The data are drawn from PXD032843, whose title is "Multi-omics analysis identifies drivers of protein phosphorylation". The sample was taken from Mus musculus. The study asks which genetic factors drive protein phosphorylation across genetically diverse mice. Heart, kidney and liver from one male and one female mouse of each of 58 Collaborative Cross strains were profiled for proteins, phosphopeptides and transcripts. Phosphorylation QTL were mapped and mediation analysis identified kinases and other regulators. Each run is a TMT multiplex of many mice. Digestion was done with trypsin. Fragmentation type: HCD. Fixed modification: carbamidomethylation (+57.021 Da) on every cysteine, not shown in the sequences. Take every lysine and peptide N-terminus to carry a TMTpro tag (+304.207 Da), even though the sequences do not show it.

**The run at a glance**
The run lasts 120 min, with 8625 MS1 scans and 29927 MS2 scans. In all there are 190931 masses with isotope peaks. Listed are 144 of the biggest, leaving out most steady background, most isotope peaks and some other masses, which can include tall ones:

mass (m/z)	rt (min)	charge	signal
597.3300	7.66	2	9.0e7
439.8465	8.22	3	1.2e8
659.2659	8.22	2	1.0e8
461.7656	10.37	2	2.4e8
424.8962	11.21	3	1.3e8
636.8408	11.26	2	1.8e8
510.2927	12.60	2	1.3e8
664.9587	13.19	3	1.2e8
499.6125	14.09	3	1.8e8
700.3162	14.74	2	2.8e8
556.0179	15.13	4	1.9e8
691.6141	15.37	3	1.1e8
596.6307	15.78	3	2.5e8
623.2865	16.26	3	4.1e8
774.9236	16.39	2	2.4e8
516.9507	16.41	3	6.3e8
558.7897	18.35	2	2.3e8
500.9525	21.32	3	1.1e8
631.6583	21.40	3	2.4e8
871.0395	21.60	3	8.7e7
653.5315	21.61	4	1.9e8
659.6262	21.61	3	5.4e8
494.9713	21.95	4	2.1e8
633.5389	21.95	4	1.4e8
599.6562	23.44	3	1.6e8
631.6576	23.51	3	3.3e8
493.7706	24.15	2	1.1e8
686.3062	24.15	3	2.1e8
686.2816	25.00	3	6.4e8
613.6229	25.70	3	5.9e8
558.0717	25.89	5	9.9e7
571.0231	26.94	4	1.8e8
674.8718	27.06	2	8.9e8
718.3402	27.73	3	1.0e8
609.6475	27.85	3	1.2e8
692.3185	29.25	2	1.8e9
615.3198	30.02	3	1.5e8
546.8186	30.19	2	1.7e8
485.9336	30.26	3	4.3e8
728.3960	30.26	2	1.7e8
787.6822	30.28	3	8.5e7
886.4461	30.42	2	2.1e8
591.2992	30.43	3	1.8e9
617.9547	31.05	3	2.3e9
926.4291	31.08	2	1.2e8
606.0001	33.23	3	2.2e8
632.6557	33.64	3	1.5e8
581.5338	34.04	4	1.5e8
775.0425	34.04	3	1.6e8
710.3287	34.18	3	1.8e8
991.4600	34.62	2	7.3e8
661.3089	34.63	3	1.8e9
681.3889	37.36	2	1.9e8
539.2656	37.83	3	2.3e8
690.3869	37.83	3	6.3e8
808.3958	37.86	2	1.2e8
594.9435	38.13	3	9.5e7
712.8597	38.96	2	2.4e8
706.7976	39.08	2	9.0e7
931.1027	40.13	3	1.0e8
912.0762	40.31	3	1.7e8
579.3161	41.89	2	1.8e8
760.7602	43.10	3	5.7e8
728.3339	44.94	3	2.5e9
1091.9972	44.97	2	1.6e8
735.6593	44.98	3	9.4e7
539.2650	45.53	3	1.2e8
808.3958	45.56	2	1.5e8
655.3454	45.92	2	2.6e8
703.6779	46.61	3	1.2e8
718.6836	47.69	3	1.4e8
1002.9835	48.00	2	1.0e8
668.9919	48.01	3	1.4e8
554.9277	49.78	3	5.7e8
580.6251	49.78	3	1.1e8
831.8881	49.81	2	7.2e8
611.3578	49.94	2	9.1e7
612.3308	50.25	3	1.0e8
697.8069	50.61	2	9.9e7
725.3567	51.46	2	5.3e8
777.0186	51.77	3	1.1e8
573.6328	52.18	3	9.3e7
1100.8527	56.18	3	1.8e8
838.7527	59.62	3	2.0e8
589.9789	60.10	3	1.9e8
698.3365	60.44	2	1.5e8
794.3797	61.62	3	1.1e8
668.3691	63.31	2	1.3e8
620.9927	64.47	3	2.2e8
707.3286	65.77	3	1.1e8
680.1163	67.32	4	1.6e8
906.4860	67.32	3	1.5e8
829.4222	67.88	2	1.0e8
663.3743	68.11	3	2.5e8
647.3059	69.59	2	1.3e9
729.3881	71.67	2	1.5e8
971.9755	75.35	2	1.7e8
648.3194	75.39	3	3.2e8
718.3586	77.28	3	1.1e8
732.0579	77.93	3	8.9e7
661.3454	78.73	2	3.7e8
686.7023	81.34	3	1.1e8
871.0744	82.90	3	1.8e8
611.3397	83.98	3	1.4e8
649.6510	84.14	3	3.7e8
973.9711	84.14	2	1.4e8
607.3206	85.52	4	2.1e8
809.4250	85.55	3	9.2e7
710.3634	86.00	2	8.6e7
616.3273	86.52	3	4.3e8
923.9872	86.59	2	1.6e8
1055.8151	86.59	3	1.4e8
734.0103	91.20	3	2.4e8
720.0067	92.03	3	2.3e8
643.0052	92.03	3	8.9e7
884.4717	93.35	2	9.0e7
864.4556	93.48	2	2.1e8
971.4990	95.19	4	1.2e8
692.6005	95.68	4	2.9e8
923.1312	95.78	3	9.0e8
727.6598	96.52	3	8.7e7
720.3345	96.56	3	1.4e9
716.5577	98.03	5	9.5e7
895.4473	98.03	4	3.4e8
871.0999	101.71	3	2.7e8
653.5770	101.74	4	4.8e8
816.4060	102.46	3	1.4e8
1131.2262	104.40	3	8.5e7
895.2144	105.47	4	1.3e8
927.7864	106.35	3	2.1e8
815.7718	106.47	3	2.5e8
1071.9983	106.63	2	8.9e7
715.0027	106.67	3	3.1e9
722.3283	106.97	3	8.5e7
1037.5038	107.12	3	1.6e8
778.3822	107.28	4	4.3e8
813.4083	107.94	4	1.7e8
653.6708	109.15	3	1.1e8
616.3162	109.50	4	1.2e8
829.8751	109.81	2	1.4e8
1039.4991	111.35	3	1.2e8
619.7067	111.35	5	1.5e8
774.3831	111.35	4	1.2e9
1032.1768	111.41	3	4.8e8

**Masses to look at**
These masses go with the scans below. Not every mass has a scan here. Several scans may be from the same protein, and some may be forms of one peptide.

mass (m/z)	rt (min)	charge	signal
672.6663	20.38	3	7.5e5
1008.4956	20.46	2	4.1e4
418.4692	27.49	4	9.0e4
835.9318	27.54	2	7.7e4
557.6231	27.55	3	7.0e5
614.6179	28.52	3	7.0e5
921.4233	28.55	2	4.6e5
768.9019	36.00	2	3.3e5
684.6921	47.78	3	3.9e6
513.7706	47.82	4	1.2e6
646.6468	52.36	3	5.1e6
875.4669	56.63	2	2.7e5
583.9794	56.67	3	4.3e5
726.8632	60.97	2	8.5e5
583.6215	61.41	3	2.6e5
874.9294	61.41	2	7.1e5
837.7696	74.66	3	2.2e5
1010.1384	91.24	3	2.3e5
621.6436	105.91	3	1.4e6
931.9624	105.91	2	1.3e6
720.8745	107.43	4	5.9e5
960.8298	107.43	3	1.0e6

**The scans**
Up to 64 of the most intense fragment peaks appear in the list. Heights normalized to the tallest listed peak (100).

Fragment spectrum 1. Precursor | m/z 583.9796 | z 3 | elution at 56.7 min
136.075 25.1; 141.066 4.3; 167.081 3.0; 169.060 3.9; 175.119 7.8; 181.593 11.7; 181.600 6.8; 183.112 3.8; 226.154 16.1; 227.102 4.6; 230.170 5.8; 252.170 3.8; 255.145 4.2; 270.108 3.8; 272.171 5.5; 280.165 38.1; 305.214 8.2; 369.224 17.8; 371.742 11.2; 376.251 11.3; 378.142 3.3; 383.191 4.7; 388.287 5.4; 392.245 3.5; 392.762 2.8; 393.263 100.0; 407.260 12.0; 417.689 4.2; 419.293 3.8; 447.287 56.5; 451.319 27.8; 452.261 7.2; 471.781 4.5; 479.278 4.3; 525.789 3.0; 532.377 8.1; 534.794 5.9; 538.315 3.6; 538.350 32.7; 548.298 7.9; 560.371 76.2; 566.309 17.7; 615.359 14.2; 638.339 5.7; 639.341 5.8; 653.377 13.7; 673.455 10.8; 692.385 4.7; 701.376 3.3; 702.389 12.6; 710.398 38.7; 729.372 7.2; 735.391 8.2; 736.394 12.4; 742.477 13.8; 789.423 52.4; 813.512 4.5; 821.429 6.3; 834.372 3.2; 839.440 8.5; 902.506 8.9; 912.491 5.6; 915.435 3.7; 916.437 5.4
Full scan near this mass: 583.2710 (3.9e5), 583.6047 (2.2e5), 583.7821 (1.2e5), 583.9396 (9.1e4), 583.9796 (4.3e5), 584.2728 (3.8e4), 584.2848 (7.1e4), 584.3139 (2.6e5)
Possible identities:
#1 AAIIS(ph)AEGDSK (very strong)
Source protein: Prohibitin 1 (Phb1, P67778)
Peak labels: cleaved tag (305.214), b1 (376.251), a2 (419.293), b2 (447.287), y1 (451.319), a3 (532.377), y2 (538.350), b3 (560.371), y3 (653.377), b4 (673.455), y4-H2O (692.385), y4 (710.398), b5-H3PO4 (742.477), b6-H3PO4 (813.512), y5-H2O (821.429), y5 (839.440)

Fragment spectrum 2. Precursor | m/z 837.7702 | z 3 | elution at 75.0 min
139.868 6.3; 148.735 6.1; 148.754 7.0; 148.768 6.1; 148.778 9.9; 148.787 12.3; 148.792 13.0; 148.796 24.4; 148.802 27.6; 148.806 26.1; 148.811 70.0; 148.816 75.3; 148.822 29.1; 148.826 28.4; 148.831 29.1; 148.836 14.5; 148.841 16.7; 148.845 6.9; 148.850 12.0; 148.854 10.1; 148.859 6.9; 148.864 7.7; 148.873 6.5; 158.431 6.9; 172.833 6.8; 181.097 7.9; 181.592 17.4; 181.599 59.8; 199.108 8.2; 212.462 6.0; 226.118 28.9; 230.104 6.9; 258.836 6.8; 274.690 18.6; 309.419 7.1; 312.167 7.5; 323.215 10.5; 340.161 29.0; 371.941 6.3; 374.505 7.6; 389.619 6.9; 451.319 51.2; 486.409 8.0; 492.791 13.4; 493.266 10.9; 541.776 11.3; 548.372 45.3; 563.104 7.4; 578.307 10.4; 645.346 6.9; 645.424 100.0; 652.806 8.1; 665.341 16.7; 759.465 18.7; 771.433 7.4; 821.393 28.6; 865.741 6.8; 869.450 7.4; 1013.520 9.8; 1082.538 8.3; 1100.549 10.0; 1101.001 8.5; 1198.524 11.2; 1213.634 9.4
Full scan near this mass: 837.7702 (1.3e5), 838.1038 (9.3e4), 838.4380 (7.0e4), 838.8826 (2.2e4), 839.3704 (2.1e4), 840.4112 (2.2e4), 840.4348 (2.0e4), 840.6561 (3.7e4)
Possible identities:
#1 GESSSS(ph)PISLPTPQNPPK (weak)
#2 GESSS(ph)SPISLPTPQNPPK (very weak)
Source protein: Phosphodiesterase 4D interacting protein (myomegalin) (Pde4dip, G3X9L9)
Peak labels (best match): y2^2+ (274.690), y3^2+ (323.215), int. PQN (340.161), y1 (451.319), y6^2+ (492.791), y2 (548.372), b3 (578.307), y3 (645.424), b4 (665.341), y4 (759.465), b6-H3PO4 (821.393), b9-H2O (1198.524)

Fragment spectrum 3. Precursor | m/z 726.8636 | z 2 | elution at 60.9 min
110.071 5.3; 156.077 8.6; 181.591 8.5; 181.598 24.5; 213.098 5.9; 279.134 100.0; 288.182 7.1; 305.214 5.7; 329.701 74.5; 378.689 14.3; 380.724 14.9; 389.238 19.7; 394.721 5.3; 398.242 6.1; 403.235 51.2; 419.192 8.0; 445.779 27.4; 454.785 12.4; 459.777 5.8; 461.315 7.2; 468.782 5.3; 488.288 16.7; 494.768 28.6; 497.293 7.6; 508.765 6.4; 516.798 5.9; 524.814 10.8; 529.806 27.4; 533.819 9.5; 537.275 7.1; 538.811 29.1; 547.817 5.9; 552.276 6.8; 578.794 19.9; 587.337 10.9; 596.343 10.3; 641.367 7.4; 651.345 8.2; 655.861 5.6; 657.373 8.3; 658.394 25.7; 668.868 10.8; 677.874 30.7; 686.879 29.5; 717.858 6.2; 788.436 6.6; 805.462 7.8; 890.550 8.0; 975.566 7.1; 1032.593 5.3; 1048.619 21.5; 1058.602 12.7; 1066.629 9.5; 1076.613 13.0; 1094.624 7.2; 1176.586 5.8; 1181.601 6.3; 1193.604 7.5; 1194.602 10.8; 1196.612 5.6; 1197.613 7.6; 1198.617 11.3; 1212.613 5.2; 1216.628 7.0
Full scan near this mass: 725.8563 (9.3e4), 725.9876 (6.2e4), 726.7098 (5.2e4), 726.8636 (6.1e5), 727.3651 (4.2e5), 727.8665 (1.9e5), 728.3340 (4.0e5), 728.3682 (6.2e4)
Possible identities:
#1 RNT(ph)FIGTPY (very strong)
Source protein: Traf2 and NCK-interacting protein kinase (Tnik, P83510) (or a close relative)
Peak labels: y2 (279.134), cleaved tag (305.214), b4-H3PO4^2+ (403.235), y4-H2O (419.192), b5-H3PO4^2+ (459.777), b1 (461.315), b6-H3PO4^2+ (488.288), b5^2+ (508.765), b6^2+ (537.275), b7-H3PO4^2+ (538.811), b7-H2O^2+ (578.794), b8-H3PO4^2+ (587.337), b3-H3PO4 (658.394), precursor-H3PO4^2+ (677.874), precursor-H2O^2+ (717.858), b4-H3PO4 (805.462), b6-H3PO4 (975.566), b7-H3PO4 (1076.613)

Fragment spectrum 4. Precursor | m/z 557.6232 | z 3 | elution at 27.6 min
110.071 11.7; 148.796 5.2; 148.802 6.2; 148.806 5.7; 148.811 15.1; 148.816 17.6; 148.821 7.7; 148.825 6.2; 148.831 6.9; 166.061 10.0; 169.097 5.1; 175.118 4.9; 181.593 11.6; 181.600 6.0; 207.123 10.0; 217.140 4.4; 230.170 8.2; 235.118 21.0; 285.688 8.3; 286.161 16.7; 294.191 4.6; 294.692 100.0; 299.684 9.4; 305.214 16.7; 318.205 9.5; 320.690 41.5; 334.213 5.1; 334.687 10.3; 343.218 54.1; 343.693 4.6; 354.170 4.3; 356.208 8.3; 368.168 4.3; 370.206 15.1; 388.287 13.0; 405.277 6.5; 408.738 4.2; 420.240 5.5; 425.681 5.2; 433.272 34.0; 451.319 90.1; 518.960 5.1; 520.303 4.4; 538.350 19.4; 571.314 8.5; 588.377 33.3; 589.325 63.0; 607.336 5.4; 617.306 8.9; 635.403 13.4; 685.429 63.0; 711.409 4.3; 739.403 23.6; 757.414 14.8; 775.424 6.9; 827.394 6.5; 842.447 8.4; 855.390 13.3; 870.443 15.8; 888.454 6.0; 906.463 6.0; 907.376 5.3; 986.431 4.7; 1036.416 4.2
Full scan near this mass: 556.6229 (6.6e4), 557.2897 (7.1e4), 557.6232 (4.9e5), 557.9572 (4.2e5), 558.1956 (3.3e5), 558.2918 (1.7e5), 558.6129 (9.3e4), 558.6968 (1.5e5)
Possible identities:
#1 QSS(ph)PAMPHK (very strong)
Source protein: Traf2 and NCK-interacting protein kinase (Tnik, P83510)
Peak labels: imm H (110.071), int. PA (169.097), int. PH-CO (207.123), int. PH (235.118), y2^2+ (294.692), cleaved tag (305.214), y3^2+ (343.218), a1 (405.277), y4^2+ (408.738), b1 (433.272), y1 (451.319), b2 (520.303), y2 (588.377), b3-H3PO4 (589.325), y3 (685.429), b5-H3PO4 (757.414), a5 (827.394), b5 (855.390), b6-H3PO4 (888.454), b6 (986.431)

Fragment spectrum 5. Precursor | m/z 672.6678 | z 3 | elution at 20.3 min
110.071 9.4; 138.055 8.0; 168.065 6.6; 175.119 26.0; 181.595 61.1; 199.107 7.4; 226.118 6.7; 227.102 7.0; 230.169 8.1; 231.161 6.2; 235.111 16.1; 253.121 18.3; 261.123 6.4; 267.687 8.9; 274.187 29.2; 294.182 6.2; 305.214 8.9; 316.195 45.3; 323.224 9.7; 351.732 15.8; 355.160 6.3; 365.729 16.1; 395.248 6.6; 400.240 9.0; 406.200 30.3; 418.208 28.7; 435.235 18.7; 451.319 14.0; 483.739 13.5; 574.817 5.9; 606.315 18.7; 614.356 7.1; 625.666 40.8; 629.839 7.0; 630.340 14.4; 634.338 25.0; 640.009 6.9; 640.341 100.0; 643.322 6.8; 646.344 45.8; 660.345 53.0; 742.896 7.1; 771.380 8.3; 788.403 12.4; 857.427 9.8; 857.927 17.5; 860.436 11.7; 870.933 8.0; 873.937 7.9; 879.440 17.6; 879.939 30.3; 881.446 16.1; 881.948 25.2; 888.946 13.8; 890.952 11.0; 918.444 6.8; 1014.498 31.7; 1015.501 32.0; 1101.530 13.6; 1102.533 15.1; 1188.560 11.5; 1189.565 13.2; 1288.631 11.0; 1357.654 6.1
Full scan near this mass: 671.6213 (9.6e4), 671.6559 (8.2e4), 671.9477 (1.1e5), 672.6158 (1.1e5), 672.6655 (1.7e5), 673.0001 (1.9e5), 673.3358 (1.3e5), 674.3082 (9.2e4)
Possible identities:
#1 RTS(ph)VSSPEQPQPYR (strong)
#2 RT(ph)SVSSPEQPQPYR (very weak)
Source protein: DENN domain-containing protein 1A (Dennd1a, Q8K382)
Peak labels (best match): y1 (175.119), b1^2+ (231.161), cleaved tag (305.214), b3-H3PO4^2+ (316.195), int. PEQ (355.160), b4-H3PO4^2+ (365.729), b4-NH3^2+ (406.200), y3-NH3 (418.208), y3 (435.235), b9-H3PO4^2+ (629.839), precursor-H3PO4^3+ (640.009), y5-NH3 (643.322), y5 (660.345), y6-NH3 (771.380), y6 (788.403), y8 (1014.498), y8 13C (1015.501), y9 (1101.530), y9 13C (1102.533), y10 (1188.560), y10 13C (1189.565)

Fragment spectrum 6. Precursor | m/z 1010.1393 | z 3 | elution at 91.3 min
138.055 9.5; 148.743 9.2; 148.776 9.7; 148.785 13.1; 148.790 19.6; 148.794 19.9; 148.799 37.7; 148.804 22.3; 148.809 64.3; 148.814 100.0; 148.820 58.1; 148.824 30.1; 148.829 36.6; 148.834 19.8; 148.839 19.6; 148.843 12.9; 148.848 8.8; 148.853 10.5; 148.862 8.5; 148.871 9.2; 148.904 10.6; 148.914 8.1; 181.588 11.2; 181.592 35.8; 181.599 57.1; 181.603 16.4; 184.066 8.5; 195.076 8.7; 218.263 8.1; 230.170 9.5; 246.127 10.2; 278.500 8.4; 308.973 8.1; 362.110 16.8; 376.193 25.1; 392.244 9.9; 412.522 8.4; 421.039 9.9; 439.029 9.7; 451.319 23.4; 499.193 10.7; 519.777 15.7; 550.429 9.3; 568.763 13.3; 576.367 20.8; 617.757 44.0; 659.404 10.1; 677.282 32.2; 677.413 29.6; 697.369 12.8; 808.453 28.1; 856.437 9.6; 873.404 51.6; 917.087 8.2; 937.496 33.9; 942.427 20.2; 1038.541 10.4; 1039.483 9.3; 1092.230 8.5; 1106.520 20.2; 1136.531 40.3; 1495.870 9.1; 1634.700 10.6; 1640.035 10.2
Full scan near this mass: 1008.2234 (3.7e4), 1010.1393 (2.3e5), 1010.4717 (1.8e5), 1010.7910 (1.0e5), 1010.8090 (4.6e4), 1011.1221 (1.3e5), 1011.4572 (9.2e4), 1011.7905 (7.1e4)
Possible identities:
#1 SLATMETQNICLQPPS(ph)PVGEDSNR (very strong)
Source protein: Phosphodiesterase 4D interacting protein (myomegalin) (Pde4dip, G3X9L9)
Peak labels: int. PPS(ph) (362.110), y3 (376.193), b1 (392.244), y11-H3PO4^2+ (568.763), b3 (576.367), y11^2+ (617.757), b4-H2O (659.404), y6 (677.282), b4 (677.413), b5 (808.453), y8 (873.404), b6 (937.496), y9-H3PO4 (942.427), b7 (1038.541), y10-H3PO4 (1039.483), y11-H3PO4 (1136.531)

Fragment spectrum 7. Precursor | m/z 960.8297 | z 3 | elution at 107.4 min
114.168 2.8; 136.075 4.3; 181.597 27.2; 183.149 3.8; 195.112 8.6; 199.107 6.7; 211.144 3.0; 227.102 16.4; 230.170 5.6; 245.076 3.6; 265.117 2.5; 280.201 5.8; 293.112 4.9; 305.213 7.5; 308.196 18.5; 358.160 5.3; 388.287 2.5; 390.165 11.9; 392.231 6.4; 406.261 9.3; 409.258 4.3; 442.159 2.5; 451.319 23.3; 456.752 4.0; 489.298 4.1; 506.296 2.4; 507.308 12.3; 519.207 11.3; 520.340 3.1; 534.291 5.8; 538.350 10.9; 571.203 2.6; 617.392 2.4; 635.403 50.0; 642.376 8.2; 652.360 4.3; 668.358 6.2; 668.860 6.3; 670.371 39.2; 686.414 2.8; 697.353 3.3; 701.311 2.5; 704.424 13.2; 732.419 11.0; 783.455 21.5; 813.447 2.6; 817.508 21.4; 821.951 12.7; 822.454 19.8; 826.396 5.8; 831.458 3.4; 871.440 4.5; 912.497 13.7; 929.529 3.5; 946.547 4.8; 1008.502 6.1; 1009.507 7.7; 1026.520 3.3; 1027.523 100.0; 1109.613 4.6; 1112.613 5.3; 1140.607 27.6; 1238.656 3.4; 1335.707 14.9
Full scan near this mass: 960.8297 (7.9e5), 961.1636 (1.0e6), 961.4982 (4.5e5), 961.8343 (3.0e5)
Possible identities:
#1 TTYLEDLPPLPEYELS(ph)PSK (very strong)
Source protein: G-rich sequence factor 1 (Grsf1, Q8C5Q4)
Peak labels: imm Y (136.075), int. LP-CO (183.149), int. PP (195.112), int. PE-CO (199.107), int. LP (211.144), int. PE (227.102), int. ED (245.076), int. TY (265.117), int. EY (293.112), cleaved tag (305.213), int. LPP (308.196), int. LED (358.160), int. PEY (390.165), b1 (406.261), y5-H3PO4^2+ (409.258), y1 (451.319), b2-H2O (489.298), b2 (507.308), int. PEYE (519.207), y2-H2O (520.340), int. PPLPE (534.291), y2 (538.350), y3-H2O (617.392), y3 (635.403), a3 (642.376), b3-H2O (652.360), y9-H3PO4^2+ (668.358), y9-H3PO4^2+ 13C (668.860), b3 (670.371), int. PPLPEY (697.353), y4-H3PO4 (704.424), b4 (783.455), y5-H3PO4 (817.508), y12-H3PO4^2+ (821.951), y12-H3PO4^2+ 13C (822.454), b5 (912.497), y6-H3PO4 (946.547), b6-H2O (1009.507), y6-H2O (1026.520), b6 (1027.523), y7-H3PO4 (1109.613), a7 (1112.613), b7 (1140.607), y8-H3PO4 (1238.656), y9-H3PO4 (1335.707)

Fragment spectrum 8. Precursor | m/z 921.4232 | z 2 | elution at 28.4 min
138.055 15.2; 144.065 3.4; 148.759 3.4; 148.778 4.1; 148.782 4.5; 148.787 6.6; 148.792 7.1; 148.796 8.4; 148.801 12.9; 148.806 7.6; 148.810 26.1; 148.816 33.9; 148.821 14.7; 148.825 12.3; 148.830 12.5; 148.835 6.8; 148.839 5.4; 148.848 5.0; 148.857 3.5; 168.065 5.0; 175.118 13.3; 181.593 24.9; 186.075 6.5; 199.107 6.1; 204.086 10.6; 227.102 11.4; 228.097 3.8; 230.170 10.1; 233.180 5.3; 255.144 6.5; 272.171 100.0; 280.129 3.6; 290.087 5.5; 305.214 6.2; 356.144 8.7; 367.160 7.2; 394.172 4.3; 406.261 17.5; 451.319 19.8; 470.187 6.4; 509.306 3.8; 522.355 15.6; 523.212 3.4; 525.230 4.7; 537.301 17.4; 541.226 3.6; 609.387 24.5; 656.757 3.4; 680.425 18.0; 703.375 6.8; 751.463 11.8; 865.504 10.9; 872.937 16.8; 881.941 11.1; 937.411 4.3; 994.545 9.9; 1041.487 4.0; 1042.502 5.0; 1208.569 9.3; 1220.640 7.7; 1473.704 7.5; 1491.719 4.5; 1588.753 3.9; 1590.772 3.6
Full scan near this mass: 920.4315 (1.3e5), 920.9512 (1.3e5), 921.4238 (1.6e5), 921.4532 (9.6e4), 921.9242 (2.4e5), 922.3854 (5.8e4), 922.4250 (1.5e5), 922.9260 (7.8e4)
Possible identities:
#1 TMPS(ph)PQAETQDPR (strong)
Source protein: DENN domain-containing protein 1A (Dennd1a, Q8K382)
Peak labels: y1 (175.118), y2-NH3 (255.144), y2 (272.171), cleaved tag (305.214), b1 (406.261), a2 (509.306), b2 (537.301), b4-H3PO4 (703.375), y9 (1041.487)

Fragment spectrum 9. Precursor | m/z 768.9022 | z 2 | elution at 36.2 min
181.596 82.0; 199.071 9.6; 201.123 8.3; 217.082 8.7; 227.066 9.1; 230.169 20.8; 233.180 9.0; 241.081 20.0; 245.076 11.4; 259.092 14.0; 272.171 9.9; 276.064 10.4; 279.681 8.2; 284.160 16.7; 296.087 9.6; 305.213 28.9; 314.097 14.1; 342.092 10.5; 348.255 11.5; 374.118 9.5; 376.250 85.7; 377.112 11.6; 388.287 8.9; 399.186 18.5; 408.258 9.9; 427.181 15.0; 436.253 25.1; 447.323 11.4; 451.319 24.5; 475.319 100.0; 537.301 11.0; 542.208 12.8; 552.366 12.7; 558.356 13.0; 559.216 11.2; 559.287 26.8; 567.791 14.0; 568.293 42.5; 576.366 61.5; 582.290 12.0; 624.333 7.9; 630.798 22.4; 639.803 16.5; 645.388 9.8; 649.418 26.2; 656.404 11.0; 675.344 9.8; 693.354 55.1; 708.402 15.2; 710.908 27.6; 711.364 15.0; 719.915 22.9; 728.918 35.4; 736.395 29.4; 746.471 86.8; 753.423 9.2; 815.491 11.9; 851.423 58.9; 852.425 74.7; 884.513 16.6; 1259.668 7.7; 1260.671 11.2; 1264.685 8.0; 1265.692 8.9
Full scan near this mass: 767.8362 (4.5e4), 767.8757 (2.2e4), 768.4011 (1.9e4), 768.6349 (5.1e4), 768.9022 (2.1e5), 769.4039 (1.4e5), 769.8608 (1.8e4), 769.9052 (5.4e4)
Possible identities:
#1 MTSS(ph)PPTK (very strong)
Source protein: G-rich sequence factor 1 (Grsf1, Q8C5Q4)
Peak labels: cleaved tag (305.213), a1 (408.258), b1 (436.253), y1 (451.319), b2 (537.301), y2 (552.366), b3 (624.333), y3 (649.418), b4-H3PO4 (693.354), precursor-H3PO4^2+ (719.915), y4 (746.471), y5-H3PO4 (815.491)

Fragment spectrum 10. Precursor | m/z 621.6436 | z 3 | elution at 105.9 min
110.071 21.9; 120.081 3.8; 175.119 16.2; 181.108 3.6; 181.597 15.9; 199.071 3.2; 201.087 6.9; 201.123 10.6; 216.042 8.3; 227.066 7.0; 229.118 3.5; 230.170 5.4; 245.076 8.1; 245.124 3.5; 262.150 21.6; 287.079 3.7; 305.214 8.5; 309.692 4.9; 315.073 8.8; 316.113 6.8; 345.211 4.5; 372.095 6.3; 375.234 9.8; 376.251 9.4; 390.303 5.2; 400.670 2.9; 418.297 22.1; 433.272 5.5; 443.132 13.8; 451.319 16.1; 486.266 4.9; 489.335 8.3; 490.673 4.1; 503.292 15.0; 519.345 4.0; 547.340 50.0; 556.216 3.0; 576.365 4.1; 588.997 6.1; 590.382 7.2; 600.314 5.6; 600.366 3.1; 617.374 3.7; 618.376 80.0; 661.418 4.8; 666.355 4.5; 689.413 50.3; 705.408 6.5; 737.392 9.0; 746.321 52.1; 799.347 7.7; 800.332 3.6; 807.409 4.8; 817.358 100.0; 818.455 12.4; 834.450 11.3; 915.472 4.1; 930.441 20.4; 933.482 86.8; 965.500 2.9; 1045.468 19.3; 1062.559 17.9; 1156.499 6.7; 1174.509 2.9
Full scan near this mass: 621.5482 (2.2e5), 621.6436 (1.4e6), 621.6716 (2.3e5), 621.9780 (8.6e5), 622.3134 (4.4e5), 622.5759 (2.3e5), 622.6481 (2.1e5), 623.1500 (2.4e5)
Possible identities:
#1 LEAAEDIAY(ph)QLSR (very strong)
Source protein: Prohibitin 1 (Phb1, P67778)
Peak labels: y1 (175.119), int. EA (201.087), int. LS (201.123), imm Y(ph) (216.042), int. ED-H2O (227.066), int. DI (229.118), int. ED (245.076), y2-NH3 (245.124), y2 (262.150), int. AY(ph)-CO (287.079), cleaved tag (305.214), int. AY(ph) (315.073), int. AED (316.113), int. Y(ph)Q (372.095), y3 (375.234), a1 (390.303), y6-NH3^2+ (400.670), b1 (418.297), int. AY(ph)Q (443.132), y4-NH3 (486.266), y4 (503.292), a2 (519.345), b2 (547.340), int. IAY(ph)Q (556.216), a3 (590.382), b3-H2O (600.366), b3 (618.376), a4 (661.418), b4 (689.413), y5 (746.321), y6-H2O (799.347), y6-NH3 (800.332), y6 (817.358), b5 (818.455), b6-H2O (915.472), y7 (930.441), b6 (933.482), y8 (1045.468), y9-H2O (1156.499), y9 (1174.509)

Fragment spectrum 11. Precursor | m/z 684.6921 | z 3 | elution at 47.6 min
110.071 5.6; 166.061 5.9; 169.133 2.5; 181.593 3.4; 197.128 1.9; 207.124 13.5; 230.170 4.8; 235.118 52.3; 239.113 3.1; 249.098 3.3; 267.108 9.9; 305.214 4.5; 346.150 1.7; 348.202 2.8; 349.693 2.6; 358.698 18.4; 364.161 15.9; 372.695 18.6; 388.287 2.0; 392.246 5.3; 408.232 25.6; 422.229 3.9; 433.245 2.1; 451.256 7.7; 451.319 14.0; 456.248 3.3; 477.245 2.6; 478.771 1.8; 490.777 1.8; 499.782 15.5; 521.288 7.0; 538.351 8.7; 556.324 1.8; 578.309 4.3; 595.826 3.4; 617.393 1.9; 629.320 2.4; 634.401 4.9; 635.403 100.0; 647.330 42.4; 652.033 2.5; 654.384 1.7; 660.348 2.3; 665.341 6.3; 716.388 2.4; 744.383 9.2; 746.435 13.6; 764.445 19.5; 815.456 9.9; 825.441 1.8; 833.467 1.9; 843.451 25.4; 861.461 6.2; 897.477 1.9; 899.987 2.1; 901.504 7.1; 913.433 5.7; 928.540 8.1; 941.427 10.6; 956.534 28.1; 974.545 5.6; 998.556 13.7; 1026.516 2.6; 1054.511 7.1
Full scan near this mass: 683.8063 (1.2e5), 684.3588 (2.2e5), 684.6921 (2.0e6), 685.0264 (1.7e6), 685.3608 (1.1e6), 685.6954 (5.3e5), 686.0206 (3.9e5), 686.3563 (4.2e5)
Possible identities:
#1 SEGS(ph)PVLPHEPSK (very strong)
Source protein: Traf2 and NCK-interacting protein kinase (Tnik, P83510)
Peak labels: imm H (110.071), int. PV-CO (169.133), int. PV (197.128), int. PH-CO (207.124), int. PH (235.118), int. HE-CO (239.113), int. HE-H2O (249.098), int. HE (267.108), cleaved tag (305.214), int. PHE-H2O (346.150), int. LPH (348.202), int. PHE (364.161), b1 (392.246), y5^2+ (451.256), y1 (451.319), int. LPHE (477.245), y6-H2O^2+ (490.777), y6^2+ (499.782), b2 (521.288), y2 (538.351), y7^2+ (556.324), b3 (578.309), b9-H3PO4^2+ (595.826), y3-H2O (617.393), y3 (635.403), b4-H3PO4 (647.330), precursor-H3PO4^3+ (652.033), y9^2+ (654.384), b10-H3PO4^2+ (660.348), b5-H3PO4 (744.383), y4-H2O (746.435), y4 (764.445), b6-H3PO4 (843.451), y5 (901.504), a6 (913.433), b6 (941.427), b7-H3PO4 (956.534), y6 (998.556), a7 (1026.516), b7 (1054.511)

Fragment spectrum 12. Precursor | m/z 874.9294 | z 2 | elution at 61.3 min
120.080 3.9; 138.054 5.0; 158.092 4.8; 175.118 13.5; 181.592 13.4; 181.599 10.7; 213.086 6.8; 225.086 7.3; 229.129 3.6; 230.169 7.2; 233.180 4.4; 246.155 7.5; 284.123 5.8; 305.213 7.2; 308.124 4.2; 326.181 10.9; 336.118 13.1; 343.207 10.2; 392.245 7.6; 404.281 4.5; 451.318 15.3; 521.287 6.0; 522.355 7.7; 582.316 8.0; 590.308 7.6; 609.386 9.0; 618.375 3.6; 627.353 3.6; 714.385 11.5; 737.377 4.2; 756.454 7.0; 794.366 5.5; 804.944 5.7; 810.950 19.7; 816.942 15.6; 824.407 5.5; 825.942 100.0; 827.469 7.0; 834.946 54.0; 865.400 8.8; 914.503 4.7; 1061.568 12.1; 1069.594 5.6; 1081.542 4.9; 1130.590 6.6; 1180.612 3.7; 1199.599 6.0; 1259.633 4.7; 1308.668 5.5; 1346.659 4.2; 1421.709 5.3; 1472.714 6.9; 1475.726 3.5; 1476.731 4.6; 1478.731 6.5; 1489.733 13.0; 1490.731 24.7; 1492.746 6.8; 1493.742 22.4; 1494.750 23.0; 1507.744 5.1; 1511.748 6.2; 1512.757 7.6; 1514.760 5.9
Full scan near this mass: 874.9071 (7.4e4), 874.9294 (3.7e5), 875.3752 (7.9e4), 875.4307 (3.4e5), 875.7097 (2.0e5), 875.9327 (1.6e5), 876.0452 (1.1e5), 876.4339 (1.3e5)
Possible identities:
#1 SES(ph)FSISGVQPAR (very strong)
Source protein: Traf2 and NCK-interacting protein kinase (Tnik, P83510)
Peak labels: imm F (120.080), y1-NH3 (158.092), y1 (175.118), y2-NH3 (229.129), y2 (246.155), cleaved tag (305.213), y3-NH3 (326.181), y3 (343.207), b1 (392.245), b2 (521.287), b3-H3PO4 (590.308), y6 (627.353), y7 (714.385), b4-H3PO4 (737.377), b5-H3PO4 (824.407), precursor-H3PO4^2+ (825.942), y8 (827.469), y9 (914.503), y10 (1061.568), b8-H3PO4 (1081.542), y11-H3PO4 (1130.590), b9-H3PO4 (1180.612), y12-H3PO4 (1259.633), b10-H3PO4 (1308.668)

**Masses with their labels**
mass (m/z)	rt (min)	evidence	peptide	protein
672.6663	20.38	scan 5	RTS(ph)VSSPEQPQPYR (site uncertain)	Dennd1a
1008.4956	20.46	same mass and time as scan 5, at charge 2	RTS(ph)VSSPEQPQPYR (site uncertain)	Dennd1a
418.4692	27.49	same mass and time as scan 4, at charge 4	QSS(ph)PAMPHK	Tnik
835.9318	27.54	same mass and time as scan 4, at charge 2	QSS(ph)PAMPHK	Tnik
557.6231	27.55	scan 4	QSS(ph)PAMPHK	Tnik
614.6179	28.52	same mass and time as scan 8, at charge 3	TMPS(ph)PQAETQDPR	Dennd1a
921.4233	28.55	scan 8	TMPS(ph)PQAETQDPR	Dennd1a
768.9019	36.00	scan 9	MTSS(ph)PPTK	Grsf1
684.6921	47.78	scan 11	SEGS(ph)PVLPHEPSK	Tnik
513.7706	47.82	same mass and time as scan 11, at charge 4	SEGS(ph)PVLPHEPSK	Tnik
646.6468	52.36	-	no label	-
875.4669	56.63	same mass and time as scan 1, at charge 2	AAIIS(ph)AEGDSK	Phb1
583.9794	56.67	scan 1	AAIIS(ph)AEGDSK	Phb1
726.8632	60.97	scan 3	RNT(ph)FIGTPY	Tnik (or a close relative)
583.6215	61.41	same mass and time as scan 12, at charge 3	SES(ph)FSISGVQPAR	Tnik
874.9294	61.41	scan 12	SES(ph)FSISGVQPAR	Tnik
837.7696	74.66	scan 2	GESSSS(ph)PISLPTPQNPPK (site uncertain)	Pde4dip
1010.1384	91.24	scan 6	SLATMETQNICLQPPS(ph)PVGEDSNR	Pde4dip
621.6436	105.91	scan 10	LEAAEDIAY(ph)QLSR	Phb1
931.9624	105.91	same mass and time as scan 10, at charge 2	LEAAEDIAY(ph)QLSR	Phb1
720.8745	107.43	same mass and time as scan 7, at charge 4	TTYLEDLPPLPEYELS(ph)PSK	Grsf1
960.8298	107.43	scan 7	TTYLEDLPPLPEYELS(ph)PSK	Grsf1

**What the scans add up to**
- Scans 1 and 10: 2 peptides of Prohibitin 1 (Phb1, P67778). These scans cover residues 209-219 and 241-253 of its 272 residues.
- Scans 2 and 6: 2 peptides of Phosphodiesterase 4D interacting protein (myomegalin) (Pde4dip, G3X9L9). These scans cover residues 1099-1122 and 1790-1807 of its 2463 residues.
- Scans 3, 4, 11 and 12: 4 peptides of Traf2 and NCK-interacting protein kinase (Tnik, P83510). These scans cover residues 185-193, 517-525, 539-551 and 737-749 of its 1323 residues. 1 of the peptides could also come from a close relative.
- Scans 5 and 8: 2 peptides of DENN domain-containing protein 1A (Dennd1a, Q8K382). These scans cover residues 470-482 and 518-531 of its 1016 residues.
- Scans 7 and 9: 2 peptides of G-rich sequence factor 1 (Grsf1, Q8C5Q4). These scans cover residues 122-140 and 340-347 of its 479 residues.